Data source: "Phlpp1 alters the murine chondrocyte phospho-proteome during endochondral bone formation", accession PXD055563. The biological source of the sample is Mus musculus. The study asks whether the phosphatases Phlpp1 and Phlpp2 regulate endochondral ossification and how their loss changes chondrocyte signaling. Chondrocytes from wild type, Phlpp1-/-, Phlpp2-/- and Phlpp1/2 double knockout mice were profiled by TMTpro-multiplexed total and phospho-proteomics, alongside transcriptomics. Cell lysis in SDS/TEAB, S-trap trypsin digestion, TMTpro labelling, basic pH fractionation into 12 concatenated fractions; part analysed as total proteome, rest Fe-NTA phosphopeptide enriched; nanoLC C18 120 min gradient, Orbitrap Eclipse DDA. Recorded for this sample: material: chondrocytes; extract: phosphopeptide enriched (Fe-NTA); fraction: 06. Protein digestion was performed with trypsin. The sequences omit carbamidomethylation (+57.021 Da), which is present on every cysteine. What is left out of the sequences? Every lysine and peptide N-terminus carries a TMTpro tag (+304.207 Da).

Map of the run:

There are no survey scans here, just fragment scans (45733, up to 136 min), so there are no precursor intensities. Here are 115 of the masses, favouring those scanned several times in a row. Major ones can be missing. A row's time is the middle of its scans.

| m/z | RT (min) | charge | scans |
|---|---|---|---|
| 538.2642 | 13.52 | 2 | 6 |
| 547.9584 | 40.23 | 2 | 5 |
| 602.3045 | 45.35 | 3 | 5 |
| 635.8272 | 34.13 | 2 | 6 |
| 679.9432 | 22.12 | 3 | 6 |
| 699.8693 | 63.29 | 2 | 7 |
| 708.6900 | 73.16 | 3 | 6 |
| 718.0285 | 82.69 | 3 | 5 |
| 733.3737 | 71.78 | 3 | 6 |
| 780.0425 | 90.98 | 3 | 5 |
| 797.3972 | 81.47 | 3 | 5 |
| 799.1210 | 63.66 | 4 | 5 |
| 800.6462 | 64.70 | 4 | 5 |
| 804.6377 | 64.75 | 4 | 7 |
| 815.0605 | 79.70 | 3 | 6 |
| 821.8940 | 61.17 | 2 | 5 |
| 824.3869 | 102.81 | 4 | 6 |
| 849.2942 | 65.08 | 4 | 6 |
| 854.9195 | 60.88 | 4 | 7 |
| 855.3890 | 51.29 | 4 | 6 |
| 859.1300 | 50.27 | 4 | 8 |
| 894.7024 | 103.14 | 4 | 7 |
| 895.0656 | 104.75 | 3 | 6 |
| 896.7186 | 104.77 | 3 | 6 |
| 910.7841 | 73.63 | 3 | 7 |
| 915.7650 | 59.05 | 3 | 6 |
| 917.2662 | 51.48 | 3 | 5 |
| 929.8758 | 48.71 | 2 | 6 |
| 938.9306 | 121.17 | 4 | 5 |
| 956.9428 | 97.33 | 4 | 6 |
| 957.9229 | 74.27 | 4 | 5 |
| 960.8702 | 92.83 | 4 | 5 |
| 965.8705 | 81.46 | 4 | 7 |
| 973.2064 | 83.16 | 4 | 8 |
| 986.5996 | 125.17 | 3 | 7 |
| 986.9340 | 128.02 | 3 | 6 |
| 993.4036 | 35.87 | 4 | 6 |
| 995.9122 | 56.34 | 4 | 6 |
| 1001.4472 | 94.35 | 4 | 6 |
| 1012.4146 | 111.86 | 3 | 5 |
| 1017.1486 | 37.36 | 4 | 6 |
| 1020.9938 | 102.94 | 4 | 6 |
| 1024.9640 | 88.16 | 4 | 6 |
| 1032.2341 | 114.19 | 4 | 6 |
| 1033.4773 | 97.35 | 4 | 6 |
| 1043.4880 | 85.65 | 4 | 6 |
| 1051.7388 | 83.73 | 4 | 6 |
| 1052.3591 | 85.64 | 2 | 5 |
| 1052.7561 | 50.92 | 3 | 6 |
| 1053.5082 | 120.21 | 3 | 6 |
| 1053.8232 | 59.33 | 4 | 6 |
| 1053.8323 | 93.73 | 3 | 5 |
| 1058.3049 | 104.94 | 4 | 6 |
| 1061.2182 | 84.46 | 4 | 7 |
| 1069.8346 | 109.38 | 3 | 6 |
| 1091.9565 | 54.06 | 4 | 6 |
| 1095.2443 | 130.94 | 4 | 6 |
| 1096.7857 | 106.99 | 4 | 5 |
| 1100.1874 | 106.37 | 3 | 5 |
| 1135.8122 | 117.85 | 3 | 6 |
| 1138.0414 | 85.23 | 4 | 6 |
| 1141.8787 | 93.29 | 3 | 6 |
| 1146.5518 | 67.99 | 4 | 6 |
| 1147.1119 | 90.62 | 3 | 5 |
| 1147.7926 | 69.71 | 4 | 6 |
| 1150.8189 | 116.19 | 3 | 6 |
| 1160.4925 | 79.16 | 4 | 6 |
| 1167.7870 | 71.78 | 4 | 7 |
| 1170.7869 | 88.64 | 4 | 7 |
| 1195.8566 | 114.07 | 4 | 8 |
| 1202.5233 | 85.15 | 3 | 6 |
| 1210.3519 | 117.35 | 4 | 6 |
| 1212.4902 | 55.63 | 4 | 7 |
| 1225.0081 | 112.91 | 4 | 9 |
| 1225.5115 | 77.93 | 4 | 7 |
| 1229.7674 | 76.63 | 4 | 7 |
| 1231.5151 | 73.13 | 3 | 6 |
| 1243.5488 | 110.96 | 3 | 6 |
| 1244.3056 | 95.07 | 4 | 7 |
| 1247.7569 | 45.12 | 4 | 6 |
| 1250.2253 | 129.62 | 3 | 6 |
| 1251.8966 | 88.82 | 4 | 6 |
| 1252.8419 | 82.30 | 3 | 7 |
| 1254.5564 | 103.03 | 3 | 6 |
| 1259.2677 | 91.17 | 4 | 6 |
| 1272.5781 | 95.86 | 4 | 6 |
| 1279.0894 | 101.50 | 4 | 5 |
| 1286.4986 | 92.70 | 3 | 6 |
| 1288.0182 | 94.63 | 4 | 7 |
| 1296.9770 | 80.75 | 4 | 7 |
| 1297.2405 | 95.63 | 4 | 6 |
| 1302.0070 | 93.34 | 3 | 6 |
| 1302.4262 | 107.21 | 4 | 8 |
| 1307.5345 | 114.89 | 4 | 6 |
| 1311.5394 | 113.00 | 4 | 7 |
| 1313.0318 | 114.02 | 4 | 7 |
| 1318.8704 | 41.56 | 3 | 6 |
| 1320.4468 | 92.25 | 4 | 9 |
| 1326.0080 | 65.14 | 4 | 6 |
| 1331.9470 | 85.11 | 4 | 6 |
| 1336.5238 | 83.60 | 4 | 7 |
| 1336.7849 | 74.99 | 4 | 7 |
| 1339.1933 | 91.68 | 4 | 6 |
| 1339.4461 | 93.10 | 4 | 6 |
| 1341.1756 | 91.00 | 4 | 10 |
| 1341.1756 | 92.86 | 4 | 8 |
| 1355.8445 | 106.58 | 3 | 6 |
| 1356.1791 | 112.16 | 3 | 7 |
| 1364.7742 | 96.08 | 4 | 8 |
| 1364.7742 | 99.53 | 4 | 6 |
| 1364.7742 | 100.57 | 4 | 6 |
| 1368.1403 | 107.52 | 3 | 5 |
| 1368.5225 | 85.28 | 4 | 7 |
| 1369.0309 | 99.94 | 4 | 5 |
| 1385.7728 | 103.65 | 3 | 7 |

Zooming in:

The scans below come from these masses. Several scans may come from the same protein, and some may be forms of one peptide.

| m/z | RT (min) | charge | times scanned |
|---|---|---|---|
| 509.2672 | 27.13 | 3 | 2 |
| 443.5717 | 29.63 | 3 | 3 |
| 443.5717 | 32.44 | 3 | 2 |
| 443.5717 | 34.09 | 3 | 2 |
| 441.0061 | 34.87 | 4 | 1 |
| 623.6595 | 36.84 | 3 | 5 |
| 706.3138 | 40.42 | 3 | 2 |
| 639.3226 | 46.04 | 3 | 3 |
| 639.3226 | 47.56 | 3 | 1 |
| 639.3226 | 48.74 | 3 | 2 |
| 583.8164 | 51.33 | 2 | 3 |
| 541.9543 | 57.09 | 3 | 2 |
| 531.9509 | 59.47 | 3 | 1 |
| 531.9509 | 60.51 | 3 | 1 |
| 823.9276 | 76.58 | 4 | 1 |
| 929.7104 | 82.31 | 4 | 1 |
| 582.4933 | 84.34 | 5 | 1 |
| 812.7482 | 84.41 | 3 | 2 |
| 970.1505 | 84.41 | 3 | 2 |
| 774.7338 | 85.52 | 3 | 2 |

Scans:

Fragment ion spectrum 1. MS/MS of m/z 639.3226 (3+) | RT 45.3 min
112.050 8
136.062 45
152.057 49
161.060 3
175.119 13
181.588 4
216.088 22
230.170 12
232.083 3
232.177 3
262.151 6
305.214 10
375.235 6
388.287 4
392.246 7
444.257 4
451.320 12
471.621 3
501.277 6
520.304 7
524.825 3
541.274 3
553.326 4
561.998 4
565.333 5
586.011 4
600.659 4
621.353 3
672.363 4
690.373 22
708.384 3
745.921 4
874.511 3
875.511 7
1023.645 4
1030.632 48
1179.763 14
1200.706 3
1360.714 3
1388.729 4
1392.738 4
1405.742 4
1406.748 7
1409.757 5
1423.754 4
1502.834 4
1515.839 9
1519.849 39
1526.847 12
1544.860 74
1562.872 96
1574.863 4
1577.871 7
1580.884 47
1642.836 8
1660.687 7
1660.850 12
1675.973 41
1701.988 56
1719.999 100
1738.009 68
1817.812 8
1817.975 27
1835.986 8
Fragment matches:
ion	m/z
y1 +R	175.119
y2 +S	262.151
y3 +L	375.235
b1 +S	392.246
b2 +Q	520.304
b3 +T	621.353
y4-H3PO4	444.257
y5-H3PO4	501.277
y7-H3PO4	1030.632
b4-H3PO4	690.373
tag ion	305.214
Peptide candidates:
- SQTS(+79.97)PKGS(+79.97)LSR [very likely, 85%]
- anything else [long shot, 15%]
From: Serine/arginine repetitive matrix protein 2 (Srrm2, Q8BTI8)

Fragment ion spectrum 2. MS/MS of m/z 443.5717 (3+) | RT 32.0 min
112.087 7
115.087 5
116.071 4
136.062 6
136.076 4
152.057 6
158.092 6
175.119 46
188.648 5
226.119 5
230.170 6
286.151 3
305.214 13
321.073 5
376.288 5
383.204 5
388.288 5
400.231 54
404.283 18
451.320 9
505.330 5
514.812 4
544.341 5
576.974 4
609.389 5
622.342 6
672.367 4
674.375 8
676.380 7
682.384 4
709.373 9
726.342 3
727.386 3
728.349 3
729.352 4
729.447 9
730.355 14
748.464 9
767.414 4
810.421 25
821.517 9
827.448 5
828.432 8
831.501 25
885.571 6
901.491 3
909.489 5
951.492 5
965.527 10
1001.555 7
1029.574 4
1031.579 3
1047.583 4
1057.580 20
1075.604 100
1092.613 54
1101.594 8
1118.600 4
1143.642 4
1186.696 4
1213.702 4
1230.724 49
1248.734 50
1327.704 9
Fragment matches:
ion	m/z
y1 +R	175.119
y3 +PQ	400.231
b1 +V	404.283
b2 +T	505.330
b4 +SR	748.464
y1-NH3	158.092
y2-NH3	286.151
y3-NH3	383.204
y7-H3PO4	827.448
b5-H3PO4	831.501
a1	376.288
imm(R-NH3)	112.087
tag ion	305.214
Peptide candidates:
- VTSRT(+79.97)PQR [very likely, 90%]
From: Serine/arginine repetitive matrix protein 2 (Srrm2, Q8BTI8)

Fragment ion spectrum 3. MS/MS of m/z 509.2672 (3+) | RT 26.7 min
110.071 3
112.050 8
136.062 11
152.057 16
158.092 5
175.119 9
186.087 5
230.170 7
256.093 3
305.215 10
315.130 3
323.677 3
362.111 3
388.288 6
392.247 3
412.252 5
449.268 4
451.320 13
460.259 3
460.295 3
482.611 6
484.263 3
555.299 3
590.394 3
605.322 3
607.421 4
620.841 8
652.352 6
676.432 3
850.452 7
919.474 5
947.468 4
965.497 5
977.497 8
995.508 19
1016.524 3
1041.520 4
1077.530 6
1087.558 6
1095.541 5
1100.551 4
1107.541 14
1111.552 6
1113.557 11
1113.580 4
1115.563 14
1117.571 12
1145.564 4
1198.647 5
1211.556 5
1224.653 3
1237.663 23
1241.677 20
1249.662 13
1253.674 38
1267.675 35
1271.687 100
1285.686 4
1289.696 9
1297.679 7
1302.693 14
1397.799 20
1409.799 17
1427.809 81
Fragment matches:
ion	m/z
y1 +K	451.320
y2 +R	607.421
y4++ +SE	412.252
y6 +SS(+79.97)	1077.530
b1 +S	392.247
b2 +G	449.268
y2-NH3	590.394
b4-H3PO4	605.322
b7-H3PO4	977.497
tag ion	305.215
Peptide candidates:
- SGSS(+79.97)SERK [toss-up, 55%]
- SGS(+79.97)SSERK [long shot, 35%]
From: Serine/arginine repetitive matrix protein 2 (Srrm2, Q8BTI8)

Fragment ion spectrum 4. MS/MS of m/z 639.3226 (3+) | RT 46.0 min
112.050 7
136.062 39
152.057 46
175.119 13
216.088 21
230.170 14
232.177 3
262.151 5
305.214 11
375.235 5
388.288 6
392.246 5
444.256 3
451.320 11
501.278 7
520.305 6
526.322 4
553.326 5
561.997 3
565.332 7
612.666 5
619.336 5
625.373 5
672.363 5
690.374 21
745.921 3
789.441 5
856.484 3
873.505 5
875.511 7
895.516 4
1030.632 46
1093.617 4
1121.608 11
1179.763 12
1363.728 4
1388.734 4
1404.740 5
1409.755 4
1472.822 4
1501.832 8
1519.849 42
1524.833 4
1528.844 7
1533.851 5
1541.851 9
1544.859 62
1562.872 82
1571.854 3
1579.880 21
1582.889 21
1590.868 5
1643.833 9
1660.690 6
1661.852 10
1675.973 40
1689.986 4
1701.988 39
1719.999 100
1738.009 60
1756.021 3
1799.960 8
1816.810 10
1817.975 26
The same precursor as scan 1. Shared peaks include scan 1's b1, b2, y1, y2 and y3.
Fragment matches:
ion	m/z
y1 +R	175.119
y2 +S	262.151
y3 +L	375.235
b1 +S	392.246
b2 +Q	520.305
y4-H3PO4	444.256
y5-H3PO4	501.278
y7-H3PO4	1030.632
b4-H3PO4	690.374
tag ion	305.214
Peptide candidates:
- SQTS(+79.97)PKGS(+79.97)LSR [toss-up, 60%]
- SQT(+79.97)SPKGS(+79.97)LSR [long shot, 25%]
From: Serine/arginine repetitive matrix protein 2 (Srrm2, Q8BTI8)

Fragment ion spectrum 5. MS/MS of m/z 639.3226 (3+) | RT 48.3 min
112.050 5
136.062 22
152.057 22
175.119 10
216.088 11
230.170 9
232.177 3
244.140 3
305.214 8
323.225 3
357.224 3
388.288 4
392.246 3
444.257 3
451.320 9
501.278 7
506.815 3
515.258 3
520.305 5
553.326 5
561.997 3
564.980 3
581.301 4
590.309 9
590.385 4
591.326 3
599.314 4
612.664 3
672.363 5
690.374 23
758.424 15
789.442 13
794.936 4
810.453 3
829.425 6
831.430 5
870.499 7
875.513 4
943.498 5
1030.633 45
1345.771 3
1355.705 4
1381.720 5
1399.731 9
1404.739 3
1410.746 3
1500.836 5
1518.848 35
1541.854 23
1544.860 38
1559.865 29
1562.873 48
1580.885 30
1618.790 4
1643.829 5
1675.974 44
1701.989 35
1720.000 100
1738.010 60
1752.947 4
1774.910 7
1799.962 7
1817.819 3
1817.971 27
Same precursor as scan 1, but 3 min later. A modification may sit on another residue here, which would move the fragments between the two sites. Shared peaks include scan 1's b1, b2 and y1.
Fragment matches:
ion	m/z
y1 +R	175.119
b1 +S	392.246
b2 +Q	520.305
y2-H3PO4	244.140
y3-H3PO4	357.224
y4-H3PO4	444.257
y5-H3PO4	501.278
y7-H3PO4	1030.633
y8-H3PO4++	599.314
b4-H3PO4	690.374
tag ion	305.214
Peptide candidates:
- SQTS(+79.97)PKGSLS(+79.97)R [likely, 80%]
- anything else [long shot, 20%]
From: Serine/arginine repetitive matrix protein 2 (Srrm2, Q8BTI8), if the peptide is right

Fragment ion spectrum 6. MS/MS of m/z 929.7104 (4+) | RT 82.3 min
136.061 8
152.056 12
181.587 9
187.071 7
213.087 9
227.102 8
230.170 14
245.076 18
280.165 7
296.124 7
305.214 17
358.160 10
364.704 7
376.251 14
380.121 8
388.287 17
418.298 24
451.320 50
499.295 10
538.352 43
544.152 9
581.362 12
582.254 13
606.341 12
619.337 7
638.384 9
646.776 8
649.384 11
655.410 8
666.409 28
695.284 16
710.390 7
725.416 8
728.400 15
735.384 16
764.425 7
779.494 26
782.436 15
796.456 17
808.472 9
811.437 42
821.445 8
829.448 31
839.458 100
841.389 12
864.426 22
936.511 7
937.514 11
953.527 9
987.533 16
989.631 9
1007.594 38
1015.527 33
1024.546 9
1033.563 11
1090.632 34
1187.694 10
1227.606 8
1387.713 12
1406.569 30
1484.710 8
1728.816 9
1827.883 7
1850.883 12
Fragment matches:
ion	m/z
y1 +K	451.320
y2 +S	538.352
y3 +Q	666.409
y4 +L	779.494
y6 +PL	989.631
b2 +GH	499.295
b4 +TQ	728.400
b4++	364.704
b5 +T	829.448
b6 +W	1015.527
b8 +PD	1227.606
b13	1728.816
b14 +V	1827.883
y3-NH3	649.384
y8-H3PO4	1187.694
b4-H2O	710.390
b5-H2O	811.437
b11-H2O	1484.710
a6	987.533
tag ion	305.214
Peptide candidates:
- GHTQTWPDTSSPEVM(+15.99)QTQVES(+79.97)PLLQSK [very likely, 85%]
- GHTQTWPDTSSPEVM(+15.99)QT(+79.97)QVESPLLQSK [long shot, 10%]
From: Serine/arginine repetitive matrix protein 2 (Srrm2, Q8BTI8)

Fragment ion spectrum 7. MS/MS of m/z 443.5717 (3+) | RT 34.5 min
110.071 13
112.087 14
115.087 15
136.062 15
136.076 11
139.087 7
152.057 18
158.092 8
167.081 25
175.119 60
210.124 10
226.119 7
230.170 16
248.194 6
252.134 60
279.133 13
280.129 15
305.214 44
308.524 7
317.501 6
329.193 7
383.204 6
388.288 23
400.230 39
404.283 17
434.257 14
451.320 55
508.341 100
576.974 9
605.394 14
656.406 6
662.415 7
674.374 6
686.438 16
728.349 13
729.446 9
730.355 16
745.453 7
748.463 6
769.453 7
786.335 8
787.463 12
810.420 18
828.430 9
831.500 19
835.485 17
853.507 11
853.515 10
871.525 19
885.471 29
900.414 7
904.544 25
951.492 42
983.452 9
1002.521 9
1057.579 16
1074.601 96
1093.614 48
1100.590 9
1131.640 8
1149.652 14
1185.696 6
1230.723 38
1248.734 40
Same precursor as scan 2, but 2 min later. Shared peaks include that scan's b1, b4, y1 and y3.
Fragment matches:
ion	m/z
y1 +R	175.119
y3 +PQ	400.230
b1 +V	404.283
b4 +TSR	748.463
y1-NH3	158.092
y3-NH3	383.204
b5-H3PO4	831.500
imm(R-NH3)	112.087
tag ion	305.214
Peptide candidates:
- VTSRT(+79.97)PQR [toss-up, 50%]
- VTS(+79.97)RTPQR [long shot, 20%]
- VT(+79.97)SRTPQR [long shot, 20%]
From: Serine/arginine repetitive matrix protein 2 (Srrm2, Q8BTI8)

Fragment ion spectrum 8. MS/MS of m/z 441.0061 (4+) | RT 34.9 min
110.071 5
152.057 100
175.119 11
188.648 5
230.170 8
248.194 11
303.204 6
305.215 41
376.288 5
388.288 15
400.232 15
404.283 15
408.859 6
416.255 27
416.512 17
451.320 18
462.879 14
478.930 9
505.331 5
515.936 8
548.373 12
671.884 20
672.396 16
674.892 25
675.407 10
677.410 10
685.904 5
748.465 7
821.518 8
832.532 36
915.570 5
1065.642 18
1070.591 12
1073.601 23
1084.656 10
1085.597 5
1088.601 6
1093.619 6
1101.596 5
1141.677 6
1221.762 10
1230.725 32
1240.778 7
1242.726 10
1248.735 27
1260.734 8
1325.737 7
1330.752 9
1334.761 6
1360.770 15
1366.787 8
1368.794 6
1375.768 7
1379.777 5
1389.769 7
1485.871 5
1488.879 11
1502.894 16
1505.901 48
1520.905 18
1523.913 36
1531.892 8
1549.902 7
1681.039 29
Relative to scan 2, this peptide measures about 432.30 Da heavier. The peaks in common include that scan's b1, b2 and b4. Moved by the same mass: scan 2's y3 to 832.532 (y4 here).
Fragment matches:
ion	m/z
y1 +K	451.320
y4 +PQR	832.532
b1 +V	404.283
b2 +T	505.331
b4 +SR	748.465
y5-H3PO4	915.570
b5-H3PO4++	416.255
a1	376.288
prec-H3PO4++++	416.512
tag ion	305.215
Peptide candidates:
- VTSRT(+79.97)PQRK [very likely, 90%]
From: Serine/arginine repetitive matrix protein 2 (Srrm2, Q8BTI8)

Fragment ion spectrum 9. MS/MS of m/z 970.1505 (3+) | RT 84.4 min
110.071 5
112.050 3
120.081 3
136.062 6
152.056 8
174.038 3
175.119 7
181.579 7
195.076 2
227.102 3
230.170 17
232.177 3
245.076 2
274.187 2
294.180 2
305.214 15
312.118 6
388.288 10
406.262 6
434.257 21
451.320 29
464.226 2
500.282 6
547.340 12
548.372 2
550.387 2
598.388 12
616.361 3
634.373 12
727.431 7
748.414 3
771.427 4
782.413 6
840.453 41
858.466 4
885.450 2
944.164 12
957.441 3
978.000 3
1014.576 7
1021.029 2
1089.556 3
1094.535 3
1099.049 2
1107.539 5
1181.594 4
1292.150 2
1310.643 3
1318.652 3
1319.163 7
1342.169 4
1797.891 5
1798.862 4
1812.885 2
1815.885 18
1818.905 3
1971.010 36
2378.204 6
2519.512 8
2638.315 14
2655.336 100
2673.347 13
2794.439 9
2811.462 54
Fragment matches:
ion	m/z
y1 +K	451.320
y2 +F	598.388
y3 +E	727.431
y6 +SSL	1014.576
y14	1971.010
b1 +E	434.257
b2 +L	547.340
b3 +S	634.373
b4 +H	771.427
b3-H2O	616.361
b5-H3PO4	840.453
a1	406.262
imm(H)	110.071
imm(F)	120.081
tag ion	305.214
Peptide candidates:
- ELSHS(+79.97)PPRENSFESSLEFK [toss-up, 45%]
- ELSHSPPRENS(+79.97)FESSLEFK [long shot, 35%]
- ELSHSPPRENSFES(+79.97)SLEFK [long shot, 10%]
- ELSHSPPRENSFESS(+79.97)LEFK [long shot, 5%]
From: Serine/arginine repetitive matrix protein 2 (Srrm2, Q8BTI8)

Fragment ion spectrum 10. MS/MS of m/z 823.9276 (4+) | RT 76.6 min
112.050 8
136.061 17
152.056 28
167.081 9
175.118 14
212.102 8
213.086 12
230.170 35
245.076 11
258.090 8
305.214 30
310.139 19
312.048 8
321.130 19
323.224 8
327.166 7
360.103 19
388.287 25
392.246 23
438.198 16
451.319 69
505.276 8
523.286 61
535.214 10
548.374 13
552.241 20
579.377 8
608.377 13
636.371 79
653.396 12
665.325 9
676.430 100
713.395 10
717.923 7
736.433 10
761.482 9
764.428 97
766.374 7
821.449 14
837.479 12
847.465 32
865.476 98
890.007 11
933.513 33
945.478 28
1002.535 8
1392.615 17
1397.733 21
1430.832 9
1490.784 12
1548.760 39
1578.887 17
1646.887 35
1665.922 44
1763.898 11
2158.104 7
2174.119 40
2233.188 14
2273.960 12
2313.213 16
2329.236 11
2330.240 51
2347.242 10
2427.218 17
Fragment matches:
ion	m/z
y1 +K	451.319
y2 +Q	579.377
y3 +P	676.430
y5 +PC	933.513
y10	1763.898
b1 +S	392.246
b2 +M	523.286
b3 +L	636.371
b4 +Q	764.428
b5 +T	865.476
y6-H3PO4	1002.535
y7-H3PO4++	717.923
y9-H3PO4	1578.887
y10-H3PO4	1665.922
y11-H3PO4++	890.007
y15-H3PO4	2233.188
y16-H3PO4	2330.240
b2-H2O	505.276
b5-H2O	847.465
a3	608.377
a4	736.433
a5	837.479
internal PD	213.086
internal PC	258.090
internal PPD	310.139
internal QTP	327.166
internal PPDQ	438.198
internal PPDQN	552.241
internal PPDQNL	665.325
tag ion	305.214
Peptide candidates:
- SMLQTPPDQNLSGSKS(+79.97)PCPQK [near certain, 98%]
From: Serine/arginine repetitive matrix protein 2 (Srrm2, Q8BTI8)

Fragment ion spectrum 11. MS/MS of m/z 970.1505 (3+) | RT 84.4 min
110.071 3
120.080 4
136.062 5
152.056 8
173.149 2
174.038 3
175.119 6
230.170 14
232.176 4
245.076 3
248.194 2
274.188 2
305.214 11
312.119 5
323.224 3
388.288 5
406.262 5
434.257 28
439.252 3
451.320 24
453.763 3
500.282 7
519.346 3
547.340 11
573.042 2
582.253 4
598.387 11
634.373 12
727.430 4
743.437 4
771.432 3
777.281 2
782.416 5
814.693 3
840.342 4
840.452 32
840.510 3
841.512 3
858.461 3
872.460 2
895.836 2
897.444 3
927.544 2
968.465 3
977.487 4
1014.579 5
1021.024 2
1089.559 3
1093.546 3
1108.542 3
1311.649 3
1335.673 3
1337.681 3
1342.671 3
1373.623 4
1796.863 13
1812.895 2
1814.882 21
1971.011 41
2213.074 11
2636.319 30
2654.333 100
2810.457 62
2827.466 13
Fragment matches:
ion	m/z
y1 +K	451.320
y2 +F	598.387
y3 +E	727.430
y4 +L	840.510
y5 +S	927.544
y6 +S	1014.579
b1 +E	434.257
b2 +L	547.340
b3 +S	634.373
b4 +H	771.432
b5 +S	858.461
y13-H2O++	968.465
b5-H2O	840.452
b17-H3PO4	2213.074
a1	406.262
a2	519.346
a4	743.437
imm(H)	110.071
imm(F)	120.080
tag ion	305.214
y4 13C	841.512
Peptide candidates:
- ELSHSPPRENS(+79.97)FESSLEFK [toss-up, 55%]
- ELSHS(+79.97)PPRENSFESSLEFK [toss-up, 45%]
From: Serine/arginine repetitive matrix protein 2 (Srrm2, Q8BTI8)

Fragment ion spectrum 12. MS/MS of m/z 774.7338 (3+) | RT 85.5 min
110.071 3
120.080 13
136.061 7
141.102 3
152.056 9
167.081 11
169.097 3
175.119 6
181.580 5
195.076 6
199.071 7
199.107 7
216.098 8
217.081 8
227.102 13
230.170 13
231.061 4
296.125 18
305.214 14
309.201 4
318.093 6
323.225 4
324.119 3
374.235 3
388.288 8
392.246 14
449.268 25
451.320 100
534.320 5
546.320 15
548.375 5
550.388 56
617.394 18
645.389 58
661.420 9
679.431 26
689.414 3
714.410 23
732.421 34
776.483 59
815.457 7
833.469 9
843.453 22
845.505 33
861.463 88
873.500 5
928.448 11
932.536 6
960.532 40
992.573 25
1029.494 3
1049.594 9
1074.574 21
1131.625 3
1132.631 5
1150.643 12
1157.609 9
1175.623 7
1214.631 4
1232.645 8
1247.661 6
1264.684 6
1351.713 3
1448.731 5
Fragment matches:
ion	m/z
y1 +K	451.320
y2 +V	550.388
y3 +E	679.431
y4 +P	776.483
b1 +S	392.246
b2 +G	449.268
b3 +P	546.320
b4 +V	645.389
b5 +S	732.421
b6 +E	861.463
b7 +V	960.532
b8 +N	1074.574
b9 +T	1175.623
b10 +G	1232.645
y3-H2O	661.420
y5-H3PO4	845.505
y6-H3PO4	992.573
y7-H3PO4	1049.594
y8-H3PO4	1150.643
y9-H3PO4	1264.684
b5-H2O	714.410
b6-H2O	843.453
b9-H2O	1157.609
b10-H2O	1214.631
b12-H3PO4	1448.731
a4	617.394
a6	833.469
a7	932.536
internal SE-H2O	199.071
internal PE-CO	199.107
internal NT	216.098
internal SE	217.081
internal PE	227.102
imm(F)	120.080
tag ion	305.214
Peptide candidates:
- SGPVSEVNTGFS(+79.97)PEVK [near certain, 99%]
From: Serine/arginine repetitive matrix protein 2 (Srrm2, Q8BTI8)

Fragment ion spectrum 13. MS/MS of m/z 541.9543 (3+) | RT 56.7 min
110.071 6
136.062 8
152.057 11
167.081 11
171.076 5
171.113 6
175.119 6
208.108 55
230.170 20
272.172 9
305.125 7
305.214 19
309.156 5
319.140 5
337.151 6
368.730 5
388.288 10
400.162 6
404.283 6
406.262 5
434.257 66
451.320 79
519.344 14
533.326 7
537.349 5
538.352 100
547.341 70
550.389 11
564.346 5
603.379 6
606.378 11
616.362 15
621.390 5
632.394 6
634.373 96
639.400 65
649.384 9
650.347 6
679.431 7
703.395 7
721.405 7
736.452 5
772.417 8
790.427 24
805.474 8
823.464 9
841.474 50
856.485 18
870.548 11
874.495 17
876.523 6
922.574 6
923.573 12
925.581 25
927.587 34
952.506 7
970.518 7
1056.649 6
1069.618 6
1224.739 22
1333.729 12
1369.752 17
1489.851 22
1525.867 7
Fragment matches:
ion	m/z
y1 +K	451.320
y2 +S	538.352
y3 +T	639.400
y4 +P	736.452
y4++	368.730
b1 +E	434.257
b2 +I	547.341
b3 +S	634.373
b4 +S	721.405
y3-H2O	621.390
y5-H3PO4	805.474
b3-H2O	616.362
b4-H2O	703.395
b5-H3PO4	790.427
a1	406.262
a2	519.344
a3	606.378
tag ion	305.214
Peptide candidates:
- EISSS(+79.97)PTSK [near certain, 98%]
From: Serine/arginine repetitive matrix protein 2 (Srrm2, Q8BTI8)

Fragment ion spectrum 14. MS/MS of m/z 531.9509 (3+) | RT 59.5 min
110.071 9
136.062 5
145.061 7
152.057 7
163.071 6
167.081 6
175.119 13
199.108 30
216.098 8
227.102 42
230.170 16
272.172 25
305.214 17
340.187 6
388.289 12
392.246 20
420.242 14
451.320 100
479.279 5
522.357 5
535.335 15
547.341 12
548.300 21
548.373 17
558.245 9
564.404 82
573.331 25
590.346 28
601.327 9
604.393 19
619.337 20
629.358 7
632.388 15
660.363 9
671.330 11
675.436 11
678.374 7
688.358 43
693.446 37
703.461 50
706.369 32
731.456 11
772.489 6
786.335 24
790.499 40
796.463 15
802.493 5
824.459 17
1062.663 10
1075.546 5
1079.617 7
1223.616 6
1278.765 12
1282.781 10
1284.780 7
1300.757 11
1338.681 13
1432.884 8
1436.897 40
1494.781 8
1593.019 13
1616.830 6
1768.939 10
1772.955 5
Fragment matches:
ion	m/z
y1 +K	451.320
y2 +L	564.404
y3 +E	693.446
y4 +P	790.499
b1 +S	392.246
b2 +S	479.279
y3-H2O	675.436
y4-H2O	772.489
b3-H3PO4	548.300
b4-H3PO4	619.337
b5-H3PO4	706.369
b5-H2O	786.335
internal PEL	340.187
tag ion	305.214
Peptide candidates:
- SSS(+79.97)ASPELK [very likely, 85%]
- SSSAS(+79.97)PELK [long shot, 10%]
From: Serine/arginine repetitive matrix protein 2 (Srrm2, Q8BTI8)

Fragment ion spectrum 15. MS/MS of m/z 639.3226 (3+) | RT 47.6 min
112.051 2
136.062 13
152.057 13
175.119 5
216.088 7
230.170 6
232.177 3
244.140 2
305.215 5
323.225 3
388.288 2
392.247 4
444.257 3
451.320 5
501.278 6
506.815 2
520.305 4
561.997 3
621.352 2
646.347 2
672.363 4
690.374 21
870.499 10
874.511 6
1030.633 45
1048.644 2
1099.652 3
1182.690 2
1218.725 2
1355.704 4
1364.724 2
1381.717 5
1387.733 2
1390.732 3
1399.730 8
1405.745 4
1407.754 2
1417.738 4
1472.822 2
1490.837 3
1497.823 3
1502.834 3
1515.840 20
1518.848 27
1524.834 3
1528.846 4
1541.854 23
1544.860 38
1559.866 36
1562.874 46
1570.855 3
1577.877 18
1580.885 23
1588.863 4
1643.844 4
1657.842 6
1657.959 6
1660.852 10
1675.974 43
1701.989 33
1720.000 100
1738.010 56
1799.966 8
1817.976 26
Same precursor as scan 1, but 2 min later. A modification may sit on another residue here, which would move the fragments between the two sites. The peaks in common include scan 1's b1, b2, b3 and y1.
Fragment matches:
ion	m/z
y1 +R	175.119
b1 +S	392.247
b2 +Q	520.305
b3 +T	621.352
y2-H3PO4	244.140
y4-H3PO4	444.257
y5-H3PO4	501.278
y7-H3PO4	1030.633
b4-H3PO4	690.374
b10-H3PO4	1643.844
tag ion	305.215
Peptide candidates:
- SQTS(+79.97)PKGSLS(+79.97)R [likely, 80%]
- SQTS(+79.97)PKGS(+79.97)LSR [long shot, 10%]
From: Serine/arginine repetitive matrix protein 2 (Srrm2, Q8BTI8)

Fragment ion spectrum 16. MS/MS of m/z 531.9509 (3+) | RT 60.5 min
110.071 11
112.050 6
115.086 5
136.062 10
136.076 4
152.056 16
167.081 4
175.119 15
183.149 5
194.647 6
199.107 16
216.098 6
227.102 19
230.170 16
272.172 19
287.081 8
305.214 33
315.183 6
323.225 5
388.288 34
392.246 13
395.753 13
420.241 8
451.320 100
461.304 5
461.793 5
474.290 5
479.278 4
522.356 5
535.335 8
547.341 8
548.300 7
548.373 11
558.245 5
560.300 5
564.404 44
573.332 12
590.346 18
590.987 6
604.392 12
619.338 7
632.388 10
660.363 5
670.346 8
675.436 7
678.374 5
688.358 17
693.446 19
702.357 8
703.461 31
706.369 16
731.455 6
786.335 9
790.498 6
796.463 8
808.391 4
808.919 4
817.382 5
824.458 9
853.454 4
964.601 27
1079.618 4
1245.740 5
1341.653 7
The same precursor as scan 14. Recurring here: scan 14's b1, b2, y1, y2, y3 and y4.
Fragment matches:
ion	m/z
y1 +K	451.320
y2 +L	564.404
y3 +E	693.446
y4 +P	790.498
y4++	395.753
b1 +S	392.246
b2 +S	479.278
y3-H2O	675.436
b3-H3PO4	548.300
b4-H3PO4	619.338
b5-H3PO4	706.369
b5-H2O	786.335
tag ion	305.214
Peptide candidates:
- SSS(+79.97)ASPELK [likely, 80%]
- SSSAS(+79.97)PELK [long shot, 15%]
From: Serine/arginine repetitive matrix protein 2 (Srrm2, Q8BTI8)

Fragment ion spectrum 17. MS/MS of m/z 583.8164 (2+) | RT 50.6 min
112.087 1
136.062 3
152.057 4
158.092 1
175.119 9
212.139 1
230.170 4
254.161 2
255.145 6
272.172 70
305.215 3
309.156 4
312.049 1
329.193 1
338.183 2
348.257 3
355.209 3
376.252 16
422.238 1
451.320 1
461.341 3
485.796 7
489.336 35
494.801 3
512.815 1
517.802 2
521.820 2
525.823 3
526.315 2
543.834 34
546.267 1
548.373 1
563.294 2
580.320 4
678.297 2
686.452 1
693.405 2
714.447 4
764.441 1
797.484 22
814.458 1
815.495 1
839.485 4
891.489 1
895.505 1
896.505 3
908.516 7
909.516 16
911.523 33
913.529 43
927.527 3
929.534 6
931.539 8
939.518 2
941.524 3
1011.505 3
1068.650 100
Fragment matches:
ion	m/z
y1 +R	175.119
y2 +P	272.172
y5 +PQT(+79.97)	678.297
b1 +A	376.252
b2 +L	489.336
b4 +PQ	714.447
y1-NH3	158.092
y2-H2O	254.161
y2-NH3	255.145
y3-H3PO4	355.209
y5-H3PO4	580.320
y6-H3PO4	693.405
b5-H3PO4	797.484
a1	348.257
a2	461.341
a4	686.452
imm(R-NH3)	112.087
tag ion	305.215
Peptide candidates:
- ALPQT(+79.97)PR [near certain, 99%]
From: Serine/arginine repetitive matrix protein 2 (Srrm2, Q8BTI8)

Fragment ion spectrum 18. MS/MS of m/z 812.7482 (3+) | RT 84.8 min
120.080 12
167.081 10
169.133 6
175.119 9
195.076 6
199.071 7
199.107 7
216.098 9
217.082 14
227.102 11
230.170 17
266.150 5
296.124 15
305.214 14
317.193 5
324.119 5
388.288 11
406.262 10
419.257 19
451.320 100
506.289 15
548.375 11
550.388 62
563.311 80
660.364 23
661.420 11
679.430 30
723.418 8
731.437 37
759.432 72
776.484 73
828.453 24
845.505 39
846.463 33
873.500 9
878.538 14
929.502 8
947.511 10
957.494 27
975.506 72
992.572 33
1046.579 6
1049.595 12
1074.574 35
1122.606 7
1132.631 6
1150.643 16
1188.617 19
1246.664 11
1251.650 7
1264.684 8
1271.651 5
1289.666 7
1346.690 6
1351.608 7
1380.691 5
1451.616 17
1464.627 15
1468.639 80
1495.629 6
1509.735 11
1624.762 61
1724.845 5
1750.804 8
Against scan 12, this peptide measures about 114.04 Da heavier. Recurring here: that scan's y1, y2, y3 and y4. Shifted by that mass: scan 12's b1 to 506.289 (b2 here), b2 to 563.311 (b3 here), b3 to 660.364 (b4 here), b4 to 759.432 (b5 here), b5 to 846.463 (b6 here).
Fragment matches:
ion	m/z
y1 +K	451.320
y2 +V	550.388
y3 +E	679.430
y4 +P	776.484
b1 +N	419.257
b2 +S	506.289
b3 +G	563.311
b4 +P	660.364
b5 +V	759.432
b6 +S	846.463
b7 +E	975.506
b8 +V	1074.574
b9 +N	1188.617
b10 +T	1289.666
b11 +G	1346.690
y3-H2O	661.420
y5-H3PO4	845.505
y6-H3PO4	992.572
y7-H3PO4	1049.595
y8-H3PO4	1150.643
y9-H3PO4	1264.684
b6-H2O	828.453
b7-H2O	957.494
b10-H2O	1271.651
a5	731.437
a7	947.511
a8	1046.579
internal SE-H2O	199.071
internal PE-CO	199.107
internal NT	216.098
internal SE	217.082
internal PE	227.102
imm(F)	120.080
tag ion	305.214
Peptide candidates:
- NSGPVSEVNTGFS(+79.97)PEVK [near certain, 99%]
From: Serine/arginine repetitive matrix protein 2 (Srrm2, Q8BTI8)

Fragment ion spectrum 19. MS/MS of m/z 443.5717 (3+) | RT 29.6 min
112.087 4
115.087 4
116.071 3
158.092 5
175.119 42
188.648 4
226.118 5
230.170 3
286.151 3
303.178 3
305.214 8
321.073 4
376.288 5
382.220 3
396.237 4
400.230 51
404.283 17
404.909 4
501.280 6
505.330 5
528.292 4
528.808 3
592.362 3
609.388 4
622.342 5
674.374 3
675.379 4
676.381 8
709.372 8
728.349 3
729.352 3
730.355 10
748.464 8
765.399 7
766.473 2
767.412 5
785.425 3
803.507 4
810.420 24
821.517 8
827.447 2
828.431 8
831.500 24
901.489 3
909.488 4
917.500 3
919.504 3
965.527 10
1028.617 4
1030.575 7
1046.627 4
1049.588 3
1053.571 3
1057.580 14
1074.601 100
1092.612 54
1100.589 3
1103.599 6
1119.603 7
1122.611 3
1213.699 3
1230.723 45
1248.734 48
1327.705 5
The same precursor as scan 2, but 2 min earlier. Shared peaks include that scan's b1, b2, b4, y1 and y3.
Fragment matches:
ion	m/z
y1 +R	175.119
y2 +Q	303.178
y3 +P	400.230
b1 +V	404.283
b2 +T	505.330
b3 +S	592.362
b4 +R	748.464
y1-NH3	158.092
y2-NH3	286.151
y3-H2O	382.220
y7-H3PO4	827.447
b5-H3PO4	831.500
b7-H3PO4++	528.808
a1	376.288
imm(R-NH3)	112.087
tag ion	305.214
Peptide candidates:
- VTSRT(+79.97)PQR [very likely, 95%]
- VTS(+79.97)RTPQR [long shot, 5%]
From: Serine/arginine repetitive matrix protein 2 (Srrm2, Q8BTI8)

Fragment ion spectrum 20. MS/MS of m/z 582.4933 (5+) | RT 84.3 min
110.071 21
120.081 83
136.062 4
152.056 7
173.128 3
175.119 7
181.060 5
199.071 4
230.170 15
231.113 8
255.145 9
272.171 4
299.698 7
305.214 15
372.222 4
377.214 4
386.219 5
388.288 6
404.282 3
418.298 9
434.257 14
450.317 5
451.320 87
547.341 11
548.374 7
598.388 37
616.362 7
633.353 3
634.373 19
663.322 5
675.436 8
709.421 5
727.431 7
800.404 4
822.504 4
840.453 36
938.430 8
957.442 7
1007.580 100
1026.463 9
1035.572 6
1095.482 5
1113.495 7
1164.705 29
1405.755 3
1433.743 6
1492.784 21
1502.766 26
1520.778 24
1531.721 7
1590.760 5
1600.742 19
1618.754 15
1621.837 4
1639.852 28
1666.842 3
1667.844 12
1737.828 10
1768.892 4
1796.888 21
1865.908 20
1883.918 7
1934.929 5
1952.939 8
Fragment matches:
ion	m/z
y1 +K	451.320
y2 +F	598.388
y2++	299.698
y3 +E	727.431
b1 +E	434.257
b2 +L	547.341
b3 +S	634.373
b4++ +H	386.219
b5 +S(+79.97)	938.430
b10	1531.721
b11 +S	1618.754
y3-H2O	709.421
y4-H2O	822.504
b3-H2O	616.362
b4-H2O++	377.214
b5-H3PO4	840.453
b10-H3PO4	1433.743
b11-H3PO4	1520.778
b11-H2O	1600.742
b12-H3PO4	1667.844
b13-H3PO4	1796.888
b14-H3PO4	1883.918
b15-NH3++	1026.463
a11	1590.760
imm(H)	110.071
imm(F)	120.081
tag ion	305.214
Peptide candidates:
- ELSHS(+79.97)PPRENSFESSLEFK [very likely, 95%]
From: Serine/arginine repetitive matrix protein 2 (Srrm2, Q8BTI8)

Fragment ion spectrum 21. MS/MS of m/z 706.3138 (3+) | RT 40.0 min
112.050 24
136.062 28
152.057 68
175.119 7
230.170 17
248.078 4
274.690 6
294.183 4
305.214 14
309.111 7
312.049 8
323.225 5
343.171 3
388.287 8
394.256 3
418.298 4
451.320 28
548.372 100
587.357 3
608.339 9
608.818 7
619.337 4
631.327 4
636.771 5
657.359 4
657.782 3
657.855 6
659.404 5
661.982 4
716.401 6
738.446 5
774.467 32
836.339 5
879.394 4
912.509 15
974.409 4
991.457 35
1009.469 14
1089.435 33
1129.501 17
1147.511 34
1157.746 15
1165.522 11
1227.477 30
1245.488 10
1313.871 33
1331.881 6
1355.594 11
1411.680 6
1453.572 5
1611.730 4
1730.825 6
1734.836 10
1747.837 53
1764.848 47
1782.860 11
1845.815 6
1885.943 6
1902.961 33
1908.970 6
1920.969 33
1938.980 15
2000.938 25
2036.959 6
Fragment matches:
ion	m/z
y1 +K	451.320
y2 +P	548.372
y2++	274.690
y4 +PE	774.467
b3++ +GRS(+79.97)	343.171
b5 +EC	974.409
b6 +D	1089.435
y3-H2O	659.404
b3-H3PO4	587.357
b3-H3PO4++	294.183
b4-H3PO4	716.401
b6-H3PO4	991.457
b8-H3PO4	1245.488
tag ion	305.214
Peptide candidates:
- GRS(+79.97)ECDSS(+79.97)PEPK [likely, 75%]
- GRS(+79.97)ECDS(+79.97)SPEPK [long shot, 20%]
From: Serine/arginine repetitive matrix protein 2 (Srrm2, Q8BTI8)

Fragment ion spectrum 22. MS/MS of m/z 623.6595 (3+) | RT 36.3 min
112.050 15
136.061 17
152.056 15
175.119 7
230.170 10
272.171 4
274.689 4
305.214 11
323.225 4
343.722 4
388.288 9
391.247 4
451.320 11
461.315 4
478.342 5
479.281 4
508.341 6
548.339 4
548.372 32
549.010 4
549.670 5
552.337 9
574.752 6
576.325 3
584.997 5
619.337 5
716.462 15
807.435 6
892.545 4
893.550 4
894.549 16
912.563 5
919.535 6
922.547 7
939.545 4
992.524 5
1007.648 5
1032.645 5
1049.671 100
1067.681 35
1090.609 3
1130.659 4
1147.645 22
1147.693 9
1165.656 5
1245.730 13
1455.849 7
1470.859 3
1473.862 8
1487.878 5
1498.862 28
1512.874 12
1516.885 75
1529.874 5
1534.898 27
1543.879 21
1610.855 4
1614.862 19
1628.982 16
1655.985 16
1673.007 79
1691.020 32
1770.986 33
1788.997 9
Fragment matches:
ion	m/z
y1 +K	451.320
y2 +P	548.372
y2++	274.689
y4 +PA	716.462
b1 +R	461.315
b3-H3PO4++	343.722
tag ion	305.214
Peptide candidates:
- RS(+79.97)RSTT(+79.97)PAPK [toss-up, 40%]
- RS(+79.97)RS(+79.97)TTPAPK [long shot, 20%]
- RSRS(+79.97)TT(+79.97)PAPK [long shot, 10%]
- RS(+79.97)RST(+79.97)TPAPK [long shot, 10%]
- anything else [long shot, 20%]
From: Serine/arginine repetitive matrix protein 2 (Srrm2, Q8BTI8)

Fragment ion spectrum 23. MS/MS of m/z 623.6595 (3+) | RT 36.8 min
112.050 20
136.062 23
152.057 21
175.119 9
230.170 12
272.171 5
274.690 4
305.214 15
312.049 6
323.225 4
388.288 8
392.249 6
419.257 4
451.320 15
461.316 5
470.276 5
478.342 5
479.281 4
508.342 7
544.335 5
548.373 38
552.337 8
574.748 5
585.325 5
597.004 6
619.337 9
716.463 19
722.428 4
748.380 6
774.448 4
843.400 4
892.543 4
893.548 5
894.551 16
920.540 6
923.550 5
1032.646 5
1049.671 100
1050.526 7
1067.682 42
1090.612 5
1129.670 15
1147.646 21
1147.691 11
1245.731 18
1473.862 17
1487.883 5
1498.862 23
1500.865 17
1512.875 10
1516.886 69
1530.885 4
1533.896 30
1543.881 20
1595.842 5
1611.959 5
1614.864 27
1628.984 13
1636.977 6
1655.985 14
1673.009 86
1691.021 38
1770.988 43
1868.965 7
Fragment matches:
ion	m/z
y1 +K	451.320
y2 +P	548.373
y2++	274.690
y4 +PA	716.463
b1 +R	461.316
y7-NH3++	574.748
b4-NH3	774.448
prec	1868.965
tag ion	305.214
Peptide candidates:
- RSRST(+79.97)T(+79.97)PAPK [long shot, 25%]
- RSRS(+79.97)TT(+79.97)PAPK [long shot, 20%]
- RS(+79.97)RSTT(+79.97)PAPK [long shot, 20%]
- RS(+79.97)RS(+79.97)TTPAPK [long shot, 10%]
- anything else [long shot, 25%]
From: Serine/arginine repetitive matrix protein 2 (Srrm2, Q8BTI8), if the peptide is right

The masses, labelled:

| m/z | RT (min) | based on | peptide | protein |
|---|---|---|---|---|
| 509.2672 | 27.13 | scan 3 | SGSS(+79.97)SERK (site uncertain) | Srrm2 |
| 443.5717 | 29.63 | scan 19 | VTSRT(+79.97)PQR (site uncertain) | Srrm2 |
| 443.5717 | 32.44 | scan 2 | VTSRT(+79.97)PQR | Srrm2 |
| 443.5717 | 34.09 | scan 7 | VTSRT(+79.97)PQR (site uncertain) | Srrm2 |
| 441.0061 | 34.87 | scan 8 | VTSRT(+79.97)PQRK | Srrm2 |
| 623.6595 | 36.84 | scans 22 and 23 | RS(+79.97)RSTT(+79.97)PAPK (site uncertain) | Srrm2 |
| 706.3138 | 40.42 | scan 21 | GRS(+79.97)ECDSS(+79.97)PEPK (site uncertain) | Srrm2 |
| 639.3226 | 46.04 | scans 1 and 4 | SQTS(+79.97)PKGS(+79.97)LSR | Srrm2 |
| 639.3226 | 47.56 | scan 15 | SQTS(+79.97)PKGSLS(+79.97)R (site uncertain) | Srrm2 |
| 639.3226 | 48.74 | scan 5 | SQTS(+79.97)PKGSLS(+79.97)R (uncertain) | Srrm2, if the peptide is right |
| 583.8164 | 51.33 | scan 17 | ALPQT(+79.97)PR | Srrm2 |
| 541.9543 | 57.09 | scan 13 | EISSS(+79.97)PTSK | Srrm2 |
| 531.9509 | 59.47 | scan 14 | SSS(+79.97)ASPELK (site uncertain) | Srrm2 |
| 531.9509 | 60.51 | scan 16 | SSS(+79.97)ASPELK (site uncertain) | Srrm2 |
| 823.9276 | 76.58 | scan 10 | SMLQTPPDQNLSGSKS(+79.97)PCPQK | Srrm2 |
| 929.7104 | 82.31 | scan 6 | GHTQTWPDTSSPEVM(+15.99)QTQVES(+79.97)PLLQSK (site uncertain) | Srrm2 |
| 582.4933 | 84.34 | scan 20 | ELSHS(+79.97)PPRENSFESSLEFK | Srrm2 |
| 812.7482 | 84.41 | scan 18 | NSGPVSEVNTGFS(+79.97)PEVK | Srrm2 |
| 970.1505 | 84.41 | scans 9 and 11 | ELSHSPPRENS(+79.97)FESSLEFK (site uncertain) | Srrm2 |
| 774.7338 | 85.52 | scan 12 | SGPVSEVNTGFS(+79.97)PEVK | Srrm2 |

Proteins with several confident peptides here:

- Scans 1, 2, 3, 4, 6, 7, 8, 9, 10, 11, 12, 13, 14, 15, 16, 17, 18, 19, 20, 21 and 22: 14 peptides of Serine/arginine repetitive matrix protein 2 (Srrm2, Q8BTI8). These scans cover residues 247-256, 450-458, 722-729, 915-923, 969-989, 1028-1065, 1274-1309, 1376-1384 and 1432-1450 of its 2703 residues. Scans 5 and 23 may belong here too.